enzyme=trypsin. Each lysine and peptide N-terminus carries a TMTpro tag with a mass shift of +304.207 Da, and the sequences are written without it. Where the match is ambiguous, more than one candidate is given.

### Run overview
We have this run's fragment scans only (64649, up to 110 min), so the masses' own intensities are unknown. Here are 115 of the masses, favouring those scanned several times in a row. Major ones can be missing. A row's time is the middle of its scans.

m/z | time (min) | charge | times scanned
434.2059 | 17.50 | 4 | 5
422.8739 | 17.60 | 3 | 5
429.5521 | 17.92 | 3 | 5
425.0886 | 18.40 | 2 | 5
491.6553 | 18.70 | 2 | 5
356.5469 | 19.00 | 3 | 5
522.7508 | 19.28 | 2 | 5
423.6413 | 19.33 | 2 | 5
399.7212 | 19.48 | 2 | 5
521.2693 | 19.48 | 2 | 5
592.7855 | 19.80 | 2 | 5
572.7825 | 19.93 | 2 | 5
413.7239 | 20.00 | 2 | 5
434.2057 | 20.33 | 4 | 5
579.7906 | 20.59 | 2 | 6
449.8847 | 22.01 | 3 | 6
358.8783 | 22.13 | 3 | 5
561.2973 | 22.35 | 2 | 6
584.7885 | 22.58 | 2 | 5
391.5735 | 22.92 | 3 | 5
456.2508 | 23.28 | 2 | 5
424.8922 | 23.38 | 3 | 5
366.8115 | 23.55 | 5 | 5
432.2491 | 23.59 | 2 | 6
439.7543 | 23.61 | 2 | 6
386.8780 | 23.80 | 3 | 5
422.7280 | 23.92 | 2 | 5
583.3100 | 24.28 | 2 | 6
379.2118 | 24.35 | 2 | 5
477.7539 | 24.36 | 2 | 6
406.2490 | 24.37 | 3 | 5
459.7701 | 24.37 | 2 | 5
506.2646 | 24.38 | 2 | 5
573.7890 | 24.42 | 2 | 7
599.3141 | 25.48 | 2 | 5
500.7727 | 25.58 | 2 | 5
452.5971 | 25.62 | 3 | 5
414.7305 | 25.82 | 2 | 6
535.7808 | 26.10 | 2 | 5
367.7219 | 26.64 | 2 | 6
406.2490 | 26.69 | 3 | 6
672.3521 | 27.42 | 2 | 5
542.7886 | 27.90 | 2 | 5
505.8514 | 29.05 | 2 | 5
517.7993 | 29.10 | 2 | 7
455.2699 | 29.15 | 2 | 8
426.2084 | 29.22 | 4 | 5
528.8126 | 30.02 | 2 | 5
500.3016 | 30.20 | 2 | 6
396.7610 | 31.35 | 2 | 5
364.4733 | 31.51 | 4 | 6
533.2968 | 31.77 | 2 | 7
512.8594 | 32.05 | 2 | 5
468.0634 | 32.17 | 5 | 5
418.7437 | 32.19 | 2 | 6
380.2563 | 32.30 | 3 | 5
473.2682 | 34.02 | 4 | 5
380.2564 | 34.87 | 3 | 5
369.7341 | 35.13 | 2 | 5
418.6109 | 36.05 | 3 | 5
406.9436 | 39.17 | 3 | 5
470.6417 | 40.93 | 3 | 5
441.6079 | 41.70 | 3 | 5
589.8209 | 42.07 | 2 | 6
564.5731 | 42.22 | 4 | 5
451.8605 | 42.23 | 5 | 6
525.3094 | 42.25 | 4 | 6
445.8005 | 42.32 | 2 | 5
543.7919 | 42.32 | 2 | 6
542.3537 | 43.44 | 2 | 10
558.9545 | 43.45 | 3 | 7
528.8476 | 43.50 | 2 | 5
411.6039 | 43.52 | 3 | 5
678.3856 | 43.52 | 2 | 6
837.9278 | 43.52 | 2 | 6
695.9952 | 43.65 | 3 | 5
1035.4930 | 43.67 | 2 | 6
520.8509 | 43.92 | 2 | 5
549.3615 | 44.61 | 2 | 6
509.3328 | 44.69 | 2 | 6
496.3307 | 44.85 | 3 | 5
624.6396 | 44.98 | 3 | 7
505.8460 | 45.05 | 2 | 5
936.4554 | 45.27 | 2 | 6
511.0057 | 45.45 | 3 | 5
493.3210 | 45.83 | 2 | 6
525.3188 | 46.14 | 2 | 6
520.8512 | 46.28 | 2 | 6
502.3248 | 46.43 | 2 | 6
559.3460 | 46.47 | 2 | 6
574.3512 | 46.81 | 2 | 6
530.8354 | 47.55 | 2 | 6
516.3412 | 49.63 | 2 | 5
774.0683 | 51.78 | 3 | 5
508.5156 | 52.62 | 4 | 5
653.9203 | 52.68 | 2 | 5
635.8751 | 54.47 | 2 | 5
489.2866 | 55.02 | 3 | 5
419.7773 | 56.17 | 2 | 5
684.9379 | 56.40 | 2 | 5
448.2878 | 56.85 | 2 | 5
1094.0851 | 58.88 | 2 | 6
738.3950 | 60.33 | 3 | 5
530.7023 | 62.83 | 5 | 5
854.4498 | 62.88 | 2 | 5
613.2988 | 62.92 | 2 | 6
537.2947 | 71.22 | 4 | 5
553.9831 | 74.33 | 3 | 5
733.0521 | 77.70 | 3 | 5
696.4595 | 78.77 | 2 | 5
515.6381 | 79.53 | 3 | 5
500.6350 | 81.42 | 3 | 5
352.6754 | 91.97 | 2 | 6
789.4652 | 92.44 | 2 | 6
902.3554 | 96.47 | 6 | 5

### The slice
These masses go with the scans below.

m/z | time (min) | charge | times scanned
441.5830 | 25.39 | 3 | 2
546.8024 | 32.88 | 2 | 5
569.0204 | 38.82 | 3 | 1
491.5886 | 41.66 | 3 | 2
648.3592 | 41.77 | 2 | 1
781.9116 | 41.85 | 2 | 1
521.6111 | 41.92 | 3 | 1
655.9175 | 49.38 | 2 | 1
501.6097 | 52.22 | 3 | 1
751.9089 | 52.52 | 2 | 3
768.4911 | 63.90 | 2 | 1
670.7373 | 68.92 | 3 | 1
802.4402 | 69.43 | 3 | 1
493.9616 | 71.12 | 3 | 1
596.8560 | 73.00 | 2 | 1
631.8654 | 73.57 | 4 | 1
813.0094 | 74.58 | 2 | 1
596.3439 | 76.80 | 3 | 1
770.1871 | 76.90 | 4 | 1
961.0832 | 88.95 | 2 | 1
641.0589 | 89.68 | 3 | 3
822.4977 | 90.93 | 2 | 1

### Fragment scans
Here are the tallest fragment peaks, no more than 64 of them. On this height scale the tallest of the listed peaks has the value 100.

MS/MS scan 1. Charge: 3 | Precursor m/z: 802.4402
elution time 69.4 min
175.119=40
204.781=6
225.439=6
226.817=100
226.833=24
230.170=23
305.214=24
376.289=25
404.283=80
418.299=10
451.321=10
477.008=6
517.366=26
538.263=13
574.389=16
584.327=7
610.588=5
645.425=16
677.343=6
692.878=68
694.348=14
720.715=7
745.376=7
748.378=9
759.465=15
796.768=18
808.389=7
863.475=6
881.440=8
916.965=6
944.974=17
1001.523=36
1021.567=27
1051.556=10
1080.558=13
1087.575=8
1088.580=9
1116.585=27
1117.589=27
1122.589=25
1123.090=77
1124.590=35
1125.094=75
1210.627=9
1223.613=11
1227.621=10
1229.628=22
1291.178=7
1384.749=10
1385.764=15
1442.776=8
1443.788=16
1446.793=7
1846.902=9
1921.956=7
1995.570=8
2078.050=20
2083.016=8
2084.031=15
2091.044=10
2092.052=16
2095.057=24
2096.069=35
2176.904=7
Marked peaks: y1 (175.119), cleaved tag (305.214), a1 (376.289), b1 (404.283), b2 (517.366), y4 (538.263), b3 (574.389), b4 (645.425), y10 2+ (692.878), y6 (694.348), b5 (759.465), precursor-NH3 3+ (796.768), y7 (808.389), y15 2+ (944.974), y16 2+ (1001.523), b7 (1021.567), y10 (1384.749), y10 isotope (1385.764)
Best match: VLGANFDGSKNGVFTDR, 0.99

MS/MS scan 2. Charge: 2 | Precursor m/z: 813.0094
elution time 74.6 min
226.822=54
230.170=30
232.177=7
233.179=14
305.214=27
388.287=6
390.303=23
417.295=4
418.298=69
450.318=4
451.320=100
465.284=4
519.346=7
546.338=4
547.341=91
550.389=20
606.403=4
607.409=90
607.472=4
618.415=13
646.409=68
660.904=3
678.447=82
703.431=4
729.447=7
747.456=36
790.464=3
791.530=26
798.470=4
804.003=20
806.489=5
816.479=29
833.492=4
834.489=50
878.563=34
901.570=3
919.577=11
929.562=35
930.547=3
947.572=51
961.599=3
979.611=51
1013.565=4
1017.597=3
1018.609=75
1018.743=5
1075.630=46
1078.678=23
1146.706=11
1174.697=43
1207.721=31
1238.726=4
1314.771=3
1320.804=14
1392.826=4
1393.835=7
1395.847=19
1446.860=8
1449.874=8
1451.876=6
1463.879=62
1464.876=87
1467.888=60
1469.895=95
Marked peaks: cleaved tag (305.214), a1 (390.303), b1 (418.298), y1 (451.320), a2 (519.346), b2 (547.341), y2 (550.389), y3 (607.409), a3 (618.415), b3 (646.409), y4 (678.447), b4-H2O (729.447), b4 (747.456), y5 (791.530), precursor-H2O 2+ (804.003), a5 (806.489), b5-H2O (816.479), b5 (834.489), y6 (878.563), a6 (919.577), b6-H2O (929.562), b6 (947.572), y7-H2O (961.599), y7 (979.611), b7 (1018.609), b8 (1075.630), y8 (1078.678), a9 (1146.706), b9 (1174.697), y9 (1207.721)
Best match: LEVTSLAGVK, 0.99

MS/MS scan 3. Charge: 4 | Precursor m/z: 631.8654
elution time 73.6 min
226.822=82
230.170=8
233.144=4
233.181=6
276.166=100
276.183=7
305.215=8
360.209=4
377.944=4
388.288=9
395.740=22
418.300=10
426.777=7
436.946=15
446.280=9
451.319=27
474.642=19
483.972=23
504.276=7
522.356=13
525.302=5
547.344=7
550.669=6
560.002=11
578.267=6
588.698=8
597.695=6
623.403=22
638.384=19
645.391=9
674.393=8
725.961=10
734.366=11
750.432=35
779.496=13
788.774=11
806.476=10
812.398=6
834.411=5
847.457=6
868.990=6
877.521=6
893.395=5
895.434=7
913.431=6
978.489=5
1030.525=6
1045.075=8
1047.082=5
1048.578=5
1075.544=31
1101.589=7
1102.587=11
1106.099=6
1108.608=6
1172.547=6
Marked peaks: y2 (276.166), cleaved tag (305.215), b4 2+ (395.740), b6 3+ (446.280), b7 3+ (483.972), y4 (504.276), b9 3+ (560.002), b10 3+ (597.695), b12 3+ (674.393), y6 (734.366), b14 3+ (750.432), y7 (847.457), y8 (978.489), y9 (1075.544)
Best match: RLTDNKIPMLTELDTR, 0.85

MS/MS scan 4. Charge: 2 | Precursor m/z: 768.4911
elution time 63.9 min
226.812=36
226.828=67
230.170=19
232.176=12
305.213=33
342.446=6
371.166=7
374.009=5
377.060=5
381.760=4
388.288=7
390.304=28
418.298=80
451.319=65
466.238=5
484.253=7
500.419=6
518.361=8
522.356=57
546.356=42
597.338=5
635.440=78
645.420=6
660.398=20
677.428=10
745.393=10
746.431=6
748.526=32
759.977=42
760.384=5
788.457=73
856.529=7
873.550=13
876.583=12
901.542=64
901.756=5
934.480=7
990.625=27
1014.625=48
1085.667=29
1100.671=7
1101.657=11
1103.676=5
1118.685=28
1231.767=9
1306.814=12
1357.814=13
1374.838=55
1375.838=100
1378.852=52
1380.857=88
Marked peaks: cleaved tag (305.213), internal QNQ (371.166), a1 (390.304), b1 (418.298), y1 (451.319), internal QNQI (484.253), a2 (518.361), y2 (522.356), b2 (546.356), y3 (635.440), b3 (660.398), y4 (748.526), precursor-NH3 2+ (759.977), b4 (788.457), a5 (873.550), y5 (876.583), b5 (901.542), y6 (990.625), b6 (1014.625), b7 (1085.667), y7-NH3 (1101.657), y7 (1118.685)
Best match: IQNQILAK, 0.99

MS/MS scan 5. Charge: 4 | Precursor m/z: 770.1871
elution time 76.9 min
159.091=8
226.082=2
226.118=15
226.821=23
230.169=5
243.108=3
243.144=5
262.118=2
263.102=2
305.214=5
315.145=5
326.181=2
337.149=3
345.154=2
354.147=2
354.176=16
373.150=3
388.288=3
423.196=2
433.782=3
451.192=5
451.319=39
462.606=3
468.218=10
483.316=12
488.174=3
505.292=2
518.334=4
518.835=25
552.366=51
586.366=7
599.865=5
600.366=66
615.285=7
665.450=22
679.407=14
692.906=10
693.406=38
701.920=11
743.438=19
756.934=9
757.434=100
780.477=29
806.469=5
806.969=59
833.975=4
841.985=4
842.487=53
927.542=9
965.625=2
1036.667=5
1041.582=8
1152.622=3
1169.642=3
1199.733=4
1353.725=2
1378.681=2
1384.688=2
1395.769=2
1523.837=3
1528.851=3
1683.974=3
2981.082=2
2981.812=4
Marked peaks: imm. W (159.091), internal PQ (226.118), internal QN (243.108), internal NF (262.118), internal FD (263.102), cleaved tag (305.214), internal WQ (315.145), internal PQQ (354.176), b2 2+ (433.782), y1 (451.319), internal PQQN (468.218), b3 2+ (483.316), b4 2+ (518.835), y2 (552.366), b5 2+ (600.366), internal PQQNF (615.285), y3 (665.450), b6 2+ (693.406), b7 2+ (757.434), y4 (780.477), b8 2+ (806.969), b9-NH3 2+ (833.975), b9 2+ (842.487), y5 (927.542), b3 (965.625), b4 (1036.667), y6 (1041.582), y7-NH3 (1152.622), y7 (1169.642), b5 (1199.733), b9 (1683.974)
Best match: EKVAYWQVAPQQNFDLTK, 0.98

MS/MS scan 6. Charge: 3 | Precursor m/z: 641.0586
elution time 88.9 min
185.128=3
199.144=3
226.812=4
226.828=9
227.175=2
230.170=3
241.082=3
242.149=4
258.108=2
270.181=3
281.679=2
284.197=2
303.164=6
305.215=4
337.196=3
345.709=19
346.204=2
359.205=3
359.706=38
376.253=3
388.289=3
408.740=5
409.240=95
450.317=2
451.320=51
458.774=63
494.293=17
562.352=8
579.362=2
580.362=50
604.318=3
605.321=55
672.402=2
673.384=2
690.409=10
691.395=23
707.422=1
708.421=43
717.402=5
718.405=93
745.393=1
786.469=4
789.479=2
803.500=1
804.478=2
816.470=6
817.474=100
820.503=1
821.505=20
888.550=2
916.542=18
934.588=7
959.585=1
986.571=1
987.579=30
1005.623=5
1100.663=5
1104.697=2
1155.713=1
Marked peaks: internal AL (185.128), internal VV (199.144), internal LL (227.175), internal LQ (242.149), internal QE (258.108), internal VVA (270.181), y2-H2O 2+ (281.679), internal VAL (284.197), cleaved tag (305.215), y3-H2O 2+ (345.709), y3-NH3 2+ (346.204), b1 (376.253), y1 (451.320), y2-H2O (562.352), y2 (580.362), b3 (605.321), y3-H2O (690.409), y3-NH3 (691.395), y3 (708.421), b4 (718.405), a5 (789.479), y4-H2O (803.500), y4-NH3 (804.478), b5 (817.474), y4 (821.505), a6 (888.550), b6 (916.542), y5 (934.588), a7 (959.585), b7 (987.579), y6 (1005.623), b8 (1100.663), y7 (1104.697)
Best match: ANDIVVALLQEK, 0.99

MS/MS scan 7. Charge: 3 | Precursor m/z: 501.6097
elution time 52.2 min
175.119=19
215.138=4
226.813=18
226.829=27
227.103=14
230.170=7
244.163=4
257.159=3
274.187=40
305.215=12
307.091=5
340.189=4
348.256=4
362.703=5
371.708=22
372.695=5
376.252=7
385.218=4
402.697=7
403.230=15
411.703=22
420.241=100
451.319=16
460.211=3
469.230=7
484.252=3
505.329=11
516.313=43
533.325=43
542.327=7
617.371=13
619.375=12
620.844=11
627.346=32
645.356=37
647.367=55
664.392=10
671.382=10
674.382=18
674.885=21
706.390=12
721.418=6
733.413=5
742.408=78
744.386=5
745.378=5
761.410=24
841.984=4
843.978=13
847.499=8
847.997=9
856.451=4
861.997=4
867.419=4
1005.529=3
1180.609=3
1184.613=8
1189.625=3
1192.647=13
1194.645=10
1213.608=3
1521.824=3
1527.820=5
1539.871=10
Marked peaks: y1 (175.119), internal PE (227.103), y2-NH3 (257.159), y2 (274.187), cleaved tag (305.215), internal PEI (340.189), y6-H2O 2+ (362.703), y6 2+ (371.708), y3-H2O (385.218), y3 (403.230), b1 (420.241), internal PEIE (469.230), a2 (505.329), y4 (516.313), b2 (533.325), a3 (619.375), y5-H2O (627.346), y5 (645.356), b3 (647.367), a4 (733.413), y6 (742.408), b4-NH3 (744.386), b4 (761.410), y7 (856.451)
Best match: DINNPEIEVR, 0.99

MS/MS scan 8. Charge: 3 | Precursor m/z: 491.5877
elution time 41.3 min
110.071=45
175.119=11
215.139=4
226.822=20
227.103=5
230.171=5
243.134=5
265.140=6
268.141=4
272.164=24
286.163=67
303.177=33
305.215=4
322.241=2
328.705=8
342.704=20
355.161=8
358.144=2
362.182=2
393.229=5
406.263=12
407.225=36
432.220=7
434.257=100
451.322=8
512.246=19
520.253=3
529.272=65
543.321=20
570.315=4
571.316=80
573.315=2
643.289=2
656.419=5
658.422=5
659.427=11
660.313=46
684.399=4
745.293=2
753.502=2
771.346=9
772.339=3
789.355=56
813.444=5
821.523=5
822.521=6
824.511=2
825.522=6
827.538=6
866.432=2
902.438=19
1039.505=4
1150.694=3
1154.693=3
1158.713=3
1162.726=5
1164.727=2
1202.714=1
Marked peaks: imm. H (110.071), y1 (175.119), internal LQ[+0.9840]-CO (215.139), internal PE (227.103), internal LQ[+0.9840] (243.134), y4 2+ (265.140), b2 2+ (286.163), y2 (303.177), cleaved tag (305.215), b3 2+ (342.704), internal PEQ (355.161), internal Q[+0.9840]MP (358.144), a1 (406.263), b4 2+ (407.225), y3 (432.220), b1 (434.257), y4-NH3 (512.246), y8 2+ (520.253), y4 (529.272), a2 (543.321), b2 (571.316), y5-NH3 (643.289), y5 (660.313), b3 (684.399), y6-H2O (771.346), y6 (789.355), b4 (813.444), y7 (902.438), y8 (1039.505)
Best match: EHLQ[+0.9840]MPEQR, 0.99

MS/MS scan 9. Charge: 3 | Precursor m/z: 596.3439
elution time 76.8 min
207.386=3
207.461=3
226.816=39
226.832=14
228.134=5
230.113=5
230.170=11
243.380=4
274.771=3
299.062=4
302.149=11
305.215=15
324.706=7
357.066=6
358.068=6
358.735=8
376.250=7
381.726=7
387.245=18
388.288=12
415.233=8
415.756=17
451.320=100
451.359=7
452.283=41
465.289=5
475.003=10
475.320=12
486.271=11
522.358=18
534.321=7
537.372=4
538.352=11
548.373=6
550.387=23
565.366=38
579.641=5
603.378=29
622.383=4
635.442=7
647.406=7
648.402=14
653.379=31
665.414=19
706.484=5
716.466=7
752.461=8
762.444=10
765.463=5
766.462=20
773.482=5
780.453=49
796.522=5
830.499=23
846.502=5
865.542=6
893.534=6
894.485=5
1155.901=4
Marked peaks: internal NL (228.134), cleaved tag (305.215), y1 (451.320), b1 (452.283), a2 (537.372), y2 (550.387), b2 (565.366), y3-H2O (647.406), b3-H2O (648.402), y3 (665.414), a4 (752.461), b4-H2O (762.444), b4 (780.453), a5 (865.542), b5 (893.534), y5 (894.485)
Best match: FLTNLNDDVK, 0.95

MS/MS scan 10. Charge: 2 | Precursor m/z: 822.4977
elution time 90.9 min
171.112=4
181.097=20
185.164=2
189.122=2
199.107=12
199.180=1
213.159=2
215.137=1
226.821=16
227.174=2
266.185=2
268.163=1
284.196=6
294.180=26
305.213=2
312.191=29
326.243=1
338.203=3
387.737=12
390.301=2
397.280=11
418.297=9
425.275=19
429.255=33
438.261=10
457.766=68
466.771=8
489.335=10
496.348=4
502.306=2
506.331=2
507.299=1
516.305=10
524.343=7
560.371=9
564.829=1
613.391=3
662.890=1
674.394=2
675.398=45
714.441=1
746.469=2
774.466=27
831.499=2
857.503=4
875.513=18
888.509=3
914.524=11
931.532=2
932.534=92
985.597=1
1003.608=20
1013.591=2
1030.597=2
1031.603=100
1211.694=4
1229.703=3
Marked peaks: y2-H2O (171.112), internal PT-H2O (181.097), internal LV-CO (185.164), y2 (189.122), internal PT (199.107), internal LL-CO (199.180), internal LV (213.159), internal TL (215.137), internal LL (227.174), y3-H2O (284.196), internal PTL-H2O (294.180), cleaved tag (305.213), internal PTL (312.191), internal LLV (326.243), a1 (390.301), y4-H2O (397.280), b1 (418.297), internal PTLL (425.275), b2 (489.335), internal PTLLV (524.343), b3 (560.371), y6 (613.391), b4 (675.398), a5 (746.469), b5 (774.466), b6-H2O (857.503), b6 (875.513), b7-H2O (914.524), b7 (932.534), a8 (1003.608), b8-H2O (1013.591), b8 (1031.603), b10-H2O (1211.694), b10 (1229.703)
Best match: LAADVTGVPTLLVA, 0.99

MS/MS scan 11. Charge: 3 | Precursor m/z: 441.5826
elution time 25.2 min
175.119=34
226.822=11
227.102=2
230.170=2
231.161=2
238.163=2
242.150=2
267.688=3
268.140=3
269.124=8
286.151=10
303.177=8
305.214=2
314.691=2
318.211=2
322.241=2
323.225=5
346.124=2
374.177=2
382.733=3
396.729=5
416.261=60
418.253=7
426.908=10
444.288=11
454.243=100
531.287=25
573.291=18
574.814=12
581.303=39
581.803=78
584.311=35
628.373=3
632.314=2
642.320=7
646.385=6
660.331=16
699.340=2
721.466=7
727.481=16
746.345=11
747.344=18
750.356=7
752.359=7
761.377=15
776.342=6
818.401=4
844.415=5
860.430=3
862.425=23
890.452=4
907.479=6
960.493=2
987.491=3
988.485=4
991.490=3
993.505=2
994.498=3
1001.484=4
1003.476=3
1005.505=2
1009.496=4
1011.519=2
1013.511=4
Marked peaks: y1 (175.119), b1 2+ (231.161), internal IQ (242.150), y2-NH3 (286.151), y2 (303.177), cleaved tag (305.214), internal TED (346.124), b4 2+ (396.729), y3 (416.261), b5 2+ (454.243), y4 (531.287), b7 2+ (574.814), y5-H2O (642.320), b3-NH3 (646.385), y5 (660.331), y6 (761.377), y7-H2O (844.415), y7 (862.425), b5-NH3 (890.452), b5 (907.479)
Best match: RTTEDIQR, 0.99

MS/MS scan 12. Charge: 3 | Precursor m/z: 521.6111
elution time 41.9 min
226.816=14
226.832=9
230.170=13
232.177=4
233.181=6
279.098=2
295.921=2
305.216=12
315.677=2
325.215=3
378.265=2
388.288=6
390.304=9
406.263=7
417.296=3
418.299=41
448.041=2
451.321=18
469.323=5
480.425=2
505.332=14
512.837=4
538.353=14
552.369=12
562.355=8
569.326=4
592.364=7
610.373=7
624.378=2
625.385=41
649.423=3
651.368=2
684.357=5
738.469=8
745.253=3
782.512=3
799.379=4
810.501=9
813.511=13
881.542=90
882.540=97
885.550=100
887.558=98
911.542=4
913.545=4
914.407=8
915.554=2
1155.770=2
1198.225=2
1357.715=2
Marked peaks: cleaved tag (305.216), y3 2+ (325.215), a1 (378.265), b1 (406.263), y1 (451.321), y2 (552.369), b2 (569.326), y3 (649.423), b3 (684.357), b4 (799.379), b5 (914.407)
Best match: TYDDDPTK, 0.90

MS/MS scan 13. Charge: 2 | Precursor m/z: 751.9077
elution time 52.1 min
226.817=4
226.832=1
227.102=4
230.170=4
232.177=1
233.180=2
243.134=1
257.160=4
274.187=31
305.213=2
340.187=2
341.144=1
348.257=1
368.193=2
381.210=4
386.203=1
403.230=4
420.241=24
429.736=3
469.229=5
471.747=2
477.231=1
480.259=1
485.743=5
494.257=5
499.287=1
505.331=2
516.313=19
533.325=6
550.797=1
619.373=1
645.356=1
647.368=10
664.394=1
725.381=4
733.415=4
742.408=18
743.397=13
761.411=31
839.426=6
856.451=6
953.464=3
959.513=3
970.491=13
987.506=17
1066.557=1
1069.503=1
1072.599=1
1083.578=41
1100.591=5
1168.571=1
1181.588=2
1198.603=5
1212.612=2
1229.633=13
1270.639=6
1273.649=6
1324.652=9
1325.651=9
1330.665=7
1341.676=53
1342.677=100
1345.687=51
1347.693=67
Same neutral mass as scan 7, at another charge and at about the same time. The peaks in common include scan 7's b3, b4, y2, y3, y4, y5, y6 and y7.
Marked peaks: internal PE (227.102), internal EI (243.134), y2-NH3 (257.160), y2 (274.187), cleaved tag (305.213), internal PEI (340.187), internal NPE (341.144), y3-NH3 (386.203), y3 (403.230), b1 (420.241), internal PEIE (469.229), y4-NH3 (499.287), a2 (505.331), y4 (516.313), b2 (533.325), a3 (619.373), y5 (645.356), b3 (647.368), y6-NH3 (725.381), a4 (733.415), y6 (742.408), precursor-NH3 2+ (743.397), b4 (761.411), y7-NH3 (839.426), y7 (856.451), y8-NH3 (953.464), a6 (959.513), y8 (970.491), b6 (987.506), y9-NH3 (1066.557), a7 (1072.599), y9 (1083.578), b7 (1100.591), b8-NH3 (1212.612), b8 (1229.633)
Best match: DINNPEIEVR, 0.99

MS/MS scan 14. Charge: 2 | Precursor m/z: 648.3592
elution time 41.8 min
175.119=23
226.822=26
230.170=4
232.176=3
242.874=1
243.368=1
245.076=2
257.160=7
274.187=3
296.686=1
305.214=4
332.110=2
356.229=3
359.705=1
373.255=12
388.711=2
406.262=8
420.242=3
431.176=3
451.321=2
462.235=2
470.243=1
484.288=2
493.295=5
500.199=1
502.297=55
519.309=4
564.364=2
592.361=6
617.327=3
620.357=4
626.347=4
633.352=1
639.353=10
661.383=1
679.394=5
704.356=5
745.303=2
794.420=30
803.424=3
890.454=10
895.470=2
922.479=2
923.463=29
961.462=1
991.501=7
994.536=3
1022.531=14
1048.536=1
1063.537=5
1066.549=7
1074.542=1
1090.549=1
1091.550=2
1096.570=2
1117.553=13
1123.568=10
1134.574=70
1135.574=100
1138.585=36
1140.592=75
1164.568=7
Marked peaks: y1 (175.119), y2-NH3 (257.160), y2 (274.187), cleaved tag (305.214), internal SDE (332.110), y3-NH3 (356.229), y3 (373.255), b1 (406.262), internal VSDE (431.176), y4-H2O (484.288), b2 (493.295), y4 (502.297), a3 (564.364), b3 (592.361), y5 (617.327), precursor-H2O 2+ (639.353), b4-H2O (661.383), b4 (679.394), y6 (704.356), b5 (794.420), y7 (803.424), y8 (890.454), a6 (895.470), b6 (923.463), a7 (994.536), b7 (1022.531)
Best match: TSVSDEVVR, 0.99

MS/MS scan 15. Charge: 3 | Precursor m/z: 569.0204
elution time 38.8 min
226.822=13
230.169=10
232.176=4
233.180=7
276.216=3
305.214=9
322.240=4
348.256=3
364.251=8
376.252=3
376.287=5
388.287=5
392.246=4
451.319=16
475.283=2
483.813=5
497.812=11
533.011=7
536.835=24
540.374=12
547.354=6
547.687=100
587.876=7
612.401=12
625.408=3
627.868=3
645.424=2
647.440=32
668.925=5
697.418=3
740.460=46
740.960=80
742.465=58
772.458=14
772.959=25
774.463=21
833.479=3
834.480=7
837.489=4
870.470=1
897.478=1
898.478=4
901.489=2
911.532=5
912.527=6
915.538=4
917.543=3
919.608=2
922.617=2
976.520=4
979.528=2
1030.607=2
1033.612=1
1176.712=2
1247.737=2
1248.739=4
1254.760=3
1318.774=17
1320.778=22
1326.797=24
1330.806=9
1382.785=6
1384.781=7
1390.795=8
Marked peaks: cleaved tag (305.214), a1 (364.251), b1 (392.246), y1 (451.319), b2-CH4SO (475.283), y4 2+ (540.374), precursor-CH4SO 3+ (547.687), b6 2+ (627.868), y3 (647.440)
Best match: SM[+15.9949]SKPVK, 0.90

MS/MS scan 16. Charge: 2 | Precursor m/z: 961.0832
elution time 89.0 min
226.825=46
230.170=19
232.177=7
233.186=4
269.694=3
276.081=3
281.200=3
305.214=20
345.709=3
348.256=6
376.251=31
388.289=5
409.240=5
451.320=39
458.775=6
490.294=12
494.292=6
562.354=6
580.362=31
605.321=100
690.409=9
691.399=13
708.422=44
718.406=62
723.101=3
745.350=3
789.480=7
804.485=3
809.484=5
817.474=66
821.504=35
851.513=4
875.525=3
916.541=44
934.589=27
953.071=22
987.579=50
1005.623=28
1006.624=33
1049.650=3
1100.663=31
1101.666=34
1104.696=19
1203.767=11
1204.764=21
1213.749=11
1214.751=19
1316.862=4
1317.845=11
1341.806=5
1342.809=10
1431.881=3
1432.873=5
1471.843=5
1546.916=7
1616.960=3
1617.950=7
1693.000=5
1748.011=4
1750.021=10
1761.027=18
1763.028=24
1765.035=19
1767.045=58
The same neutral mass as scan 6, in a different charge state and at about the same time. The peaks in common include scan 6's b8, y1, y2, y3, y4, y5, y6 and y7.
Marked peaks: cleaved tag (305.214), a1 (348.256), b1 (376.251), y1 (451.320), b2 (490.294), y2-H2O (562.354), y2 (580.362), b3 (605.321), y3-H2O (690.409), y3-NH3 (691.399), y3 (708.422), b4 (718.406), a5 (789.480), y4-NH3 (804.485), b5 (817.474), y4 (821.504), b6 (916.541), y5 (934.589), b7 (987.579), y6 (1005.623), y6 isotope (1006.624), b8 (1100.663), b8 isotope (1101.666), y7 (1104.696), y8 (1203.767), b9 (1213.749), b10 (1341.806), y10 (1431.881), y10 isotope (1432.873)
Best match: ANDIVVALLQEK, 0.99

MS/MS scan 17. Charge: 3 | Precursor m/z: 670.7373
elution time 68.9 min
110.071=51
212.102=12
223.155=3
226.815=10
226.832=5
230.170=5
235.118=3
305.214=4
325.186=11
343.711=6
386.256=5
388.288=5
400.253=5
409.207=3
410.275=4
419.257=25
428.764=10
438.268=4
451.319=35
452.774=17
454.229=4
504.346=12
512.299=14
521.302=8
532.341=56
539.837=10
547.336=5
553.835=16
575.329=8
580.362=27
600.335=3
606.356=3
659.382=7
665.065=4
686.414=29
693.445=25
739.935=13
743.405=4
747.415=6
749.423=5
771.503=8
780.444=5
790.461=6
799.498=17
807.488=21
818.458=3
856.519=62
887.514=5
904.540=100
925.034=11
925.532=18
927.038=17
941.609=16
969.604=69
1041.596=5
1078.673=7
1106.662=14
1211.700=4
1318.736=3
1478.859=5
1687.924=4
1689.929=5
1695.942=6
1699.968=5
Marked peaks: imm. H (110.071), internal PN (212.102), internal HP (235.118), cleaved tag (305.214), internal PNL (325.186), b1 (419.257), internal PGIGL (438.268), y1 (451.319), y5 2+ (452.774), internal PNLE (454.229), a2 (504.346), y6-H2O 2+ (512.299), y6 2+ (521.302), b2 (532.341), b8 2+ (553.835), internal PGIGLH (575.329), y2 (580.362), y8 2+ (606.356), b10 2+ (659.382), precursor-NH3 3+ (665.065), b4 (686.414), y3 (693.445), y11 2+ (739.935), a5 (771.503), b12 2+ (780.444), y4-NH3 (790.461), b5 (799.498), y4 (807.488), b6 (856.519), y5-NH3 (887.514), y5 (904.540), a7 (941.609), b7 (969.604), y6 (1041.596), a8 (1078.673), b8 (1106.662), y8 (1211.700), y11 (1478.859)
Best match: NLPGIGLHPNLEK, 0.99

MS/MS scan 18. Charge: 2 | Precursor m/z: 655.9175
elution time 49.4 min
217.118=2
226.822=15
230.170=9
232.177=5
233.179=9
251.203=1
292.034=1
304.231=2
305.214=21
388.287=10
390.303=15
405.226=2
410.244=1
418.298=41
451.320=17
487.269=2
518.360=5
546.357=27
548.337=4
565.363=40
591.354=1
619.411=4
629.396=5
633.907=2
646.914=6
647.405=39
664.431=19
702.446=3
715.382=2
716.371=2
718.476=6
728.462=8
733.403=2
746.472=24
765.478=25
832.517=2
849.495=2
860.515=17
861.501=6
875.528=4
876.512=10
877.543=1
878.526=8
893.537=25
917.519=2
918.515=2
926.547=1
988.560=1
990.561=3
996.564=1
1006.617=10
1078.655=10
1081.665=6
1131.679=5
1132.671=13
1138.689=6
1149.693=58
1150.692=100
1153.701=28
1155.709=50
Marked peaks: -
Best match: unassigned

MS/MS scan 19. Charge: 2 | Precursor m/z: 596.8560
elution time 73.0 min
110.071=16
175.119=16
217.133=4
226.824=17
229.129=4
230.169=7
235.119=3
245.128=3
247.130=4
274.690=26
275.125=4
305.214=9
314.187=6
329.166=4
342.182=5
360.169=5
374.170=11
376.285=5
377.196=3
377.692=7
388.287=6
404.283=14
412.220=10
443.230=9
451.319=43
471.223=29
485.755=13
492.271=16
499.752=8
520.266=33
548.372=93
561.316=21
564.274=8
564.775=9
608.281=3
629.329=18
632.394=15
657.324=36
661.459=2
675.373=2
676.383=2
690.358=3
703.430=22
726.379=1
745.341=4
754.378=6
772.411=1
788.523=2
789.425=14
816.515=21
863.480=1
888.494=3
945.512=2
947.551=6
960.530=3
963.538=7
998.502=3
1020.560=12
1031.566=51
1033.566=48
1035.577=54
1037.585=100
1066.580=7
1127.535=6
Marked peaks: y1 (175.119), y2-NH3 (229.129), cleaved tag (305.214), y3-NH3 (360.169), a1 (376.285), y3 (377.196), b1 (404.283), y5 (561.316), b3 (632.394), y6 (690.358), b4 (703.430), a5 (788.523), y7 (789.425), b5 (816.515), b6 (947.551)
Best match: VVEALMAR, 0.99

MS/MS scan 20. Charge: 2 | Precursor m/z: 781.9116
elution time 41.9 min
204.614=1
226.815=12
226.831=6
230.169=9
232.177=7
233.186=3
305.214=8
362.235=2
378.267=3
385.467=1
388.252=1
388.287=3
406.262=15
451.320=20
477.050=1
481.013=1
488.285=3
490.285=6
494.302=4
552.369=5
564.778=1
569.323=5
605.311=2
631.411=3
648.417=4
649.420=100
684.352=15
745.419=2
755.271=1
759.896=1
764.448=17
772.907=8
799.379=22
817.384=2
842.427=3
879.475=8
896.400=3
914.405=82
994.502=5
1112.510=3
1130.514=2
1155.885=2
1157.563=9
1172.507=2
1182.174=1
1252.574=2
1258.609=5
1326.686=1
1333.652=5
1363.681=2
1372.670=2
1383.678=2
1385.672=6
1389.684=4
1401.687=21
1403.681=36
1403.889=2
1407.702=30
Same neutral mass as scan 12, in a different charge state and at about the same time. Shared peaks include scan 12's b1, b2, b3, b4, b5, y1, y2 and y3.
Marked peaks: cleaved tag (305.214), a1 (378.267), b1 (406.262), y1 (451.320), y2 (552.369), b2 (569.323), y3-H2O (631.411), y3 (649.420), b3 (684.352), y4 (764.448), precursor-H2O 2+ (772.907), b4 (799.379), y5 (879.475), b5-H2O (896.400), b5 (914.405), y6 (994.502), b7 (1112.510), y7 (1157.563)
Best match: TYDDDPTK, 0.99

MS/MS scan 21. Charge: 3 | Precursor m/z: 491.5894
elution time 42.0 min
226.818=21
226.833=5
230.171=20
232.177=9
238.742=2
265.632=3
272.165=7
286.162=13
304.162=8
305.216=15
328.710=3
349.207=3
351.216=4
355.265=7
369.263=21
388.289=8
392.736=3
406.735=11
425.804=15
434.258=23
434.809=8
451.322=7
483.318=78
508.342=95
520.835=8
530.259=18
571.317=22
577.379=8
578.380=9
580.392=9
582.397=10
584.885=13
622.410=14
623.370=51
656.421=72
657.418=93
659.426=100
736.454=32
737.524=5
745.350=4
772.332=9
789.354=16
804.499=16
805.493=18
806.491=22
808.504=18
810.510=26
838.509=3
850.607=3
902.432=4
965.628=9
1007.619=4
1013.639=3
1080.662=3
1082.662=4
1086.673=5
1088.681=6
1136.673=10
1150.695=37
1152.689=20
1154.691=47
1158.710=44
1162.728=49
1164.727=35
Marked peaks: y4 2+ (265.632), b2 2+ (286.162), y2 (304.162), cleaved tag (305.216), b4 2+ (406.735), b1 (434.258), y4 (530.259), b2 (571.317), y6-NH3 (772.332), y6 (789.354), y7 (902.432)
Best match: EHLQMPEQ[+0.9840]R, 0.30

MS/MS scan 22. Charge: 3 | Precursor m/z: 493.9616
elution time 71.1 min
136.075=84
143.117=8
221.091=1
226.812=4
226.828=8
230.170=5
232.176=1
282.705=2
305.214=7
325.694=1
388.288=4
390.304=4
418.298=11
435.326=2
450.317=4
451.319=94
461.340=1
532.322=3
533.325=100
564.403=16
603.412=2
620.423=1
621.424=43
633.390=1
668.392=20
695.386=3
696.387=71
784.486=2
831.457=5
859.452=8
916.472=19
Marked peaks: imm. Y (136.075), internal YG (221.091), y2 2+ (282.705), cleaved tag (305.214), a1 (390.304), b1 (418.298), y1 (451.319), b2 (533.325), y2 (564.403), y3-H2O (603.412), y3 (621.424), a3 (668.392), b3 (696.387), y4 (784.486), a4 (831.457), b4 (859.452), b5 (916.472)
Best match: LDYYGLK, 0.99

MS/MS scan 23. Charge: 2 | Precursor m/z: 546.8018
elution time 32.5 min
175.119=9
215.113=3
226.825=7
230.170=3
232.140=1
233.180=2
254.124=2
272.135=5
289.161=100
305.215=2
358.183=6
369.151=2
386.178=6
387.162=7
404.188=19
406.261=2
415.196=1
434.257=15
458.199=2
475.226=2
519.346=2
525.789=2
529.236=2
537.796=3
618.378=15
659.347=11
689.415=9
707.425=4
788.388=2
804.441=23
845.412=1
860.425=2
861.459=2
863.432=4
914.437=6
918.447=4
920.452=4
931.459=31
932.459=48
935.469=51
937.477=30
Marked peaks: -
Best match: no peptide assigned

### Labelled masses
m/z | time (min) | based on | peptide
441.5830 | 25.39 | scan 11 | RTTEDIQR
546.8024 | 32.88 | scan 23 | not assigned
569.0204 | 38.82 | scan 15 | SM[+15.9949]SKPVK
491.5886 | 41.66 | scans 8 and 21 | EHLQ[+0.9840]MPEQR
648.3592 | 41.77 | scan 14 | TSVSDEVVR
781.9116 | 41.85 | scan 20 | TYDDDPTK
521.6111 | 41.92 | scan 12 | TYDDDPTK
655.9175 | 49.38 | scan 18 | not assigned
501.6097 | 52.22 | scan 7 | DINNPEIEVR
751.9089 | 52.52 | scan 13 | DINNPEIEVR
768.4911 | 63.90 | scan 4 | IQNQILAK
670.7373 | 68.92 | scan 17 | NLPGIGLHPNLEK
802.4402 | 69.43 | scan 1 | VLGANFDGSKNGVFTDR
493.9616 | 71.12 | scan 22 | LDYYGLK
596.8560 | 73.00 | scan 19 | VVEALMAR
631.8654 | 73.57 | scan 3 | RLTDNKIPMLTELDTR
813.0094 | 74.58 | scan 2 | LEVTSLAGVK
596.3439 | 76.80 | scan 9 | FLTNLNDDVK
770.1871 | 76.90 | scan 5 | EKVAYWQVAPQQNFDLTK
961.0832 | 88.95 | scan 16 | ANDIVVALLQEK
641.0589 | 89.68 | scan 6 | ANDIVVALLQEK
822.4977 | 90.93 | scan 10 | LAADVTGVPTLLVA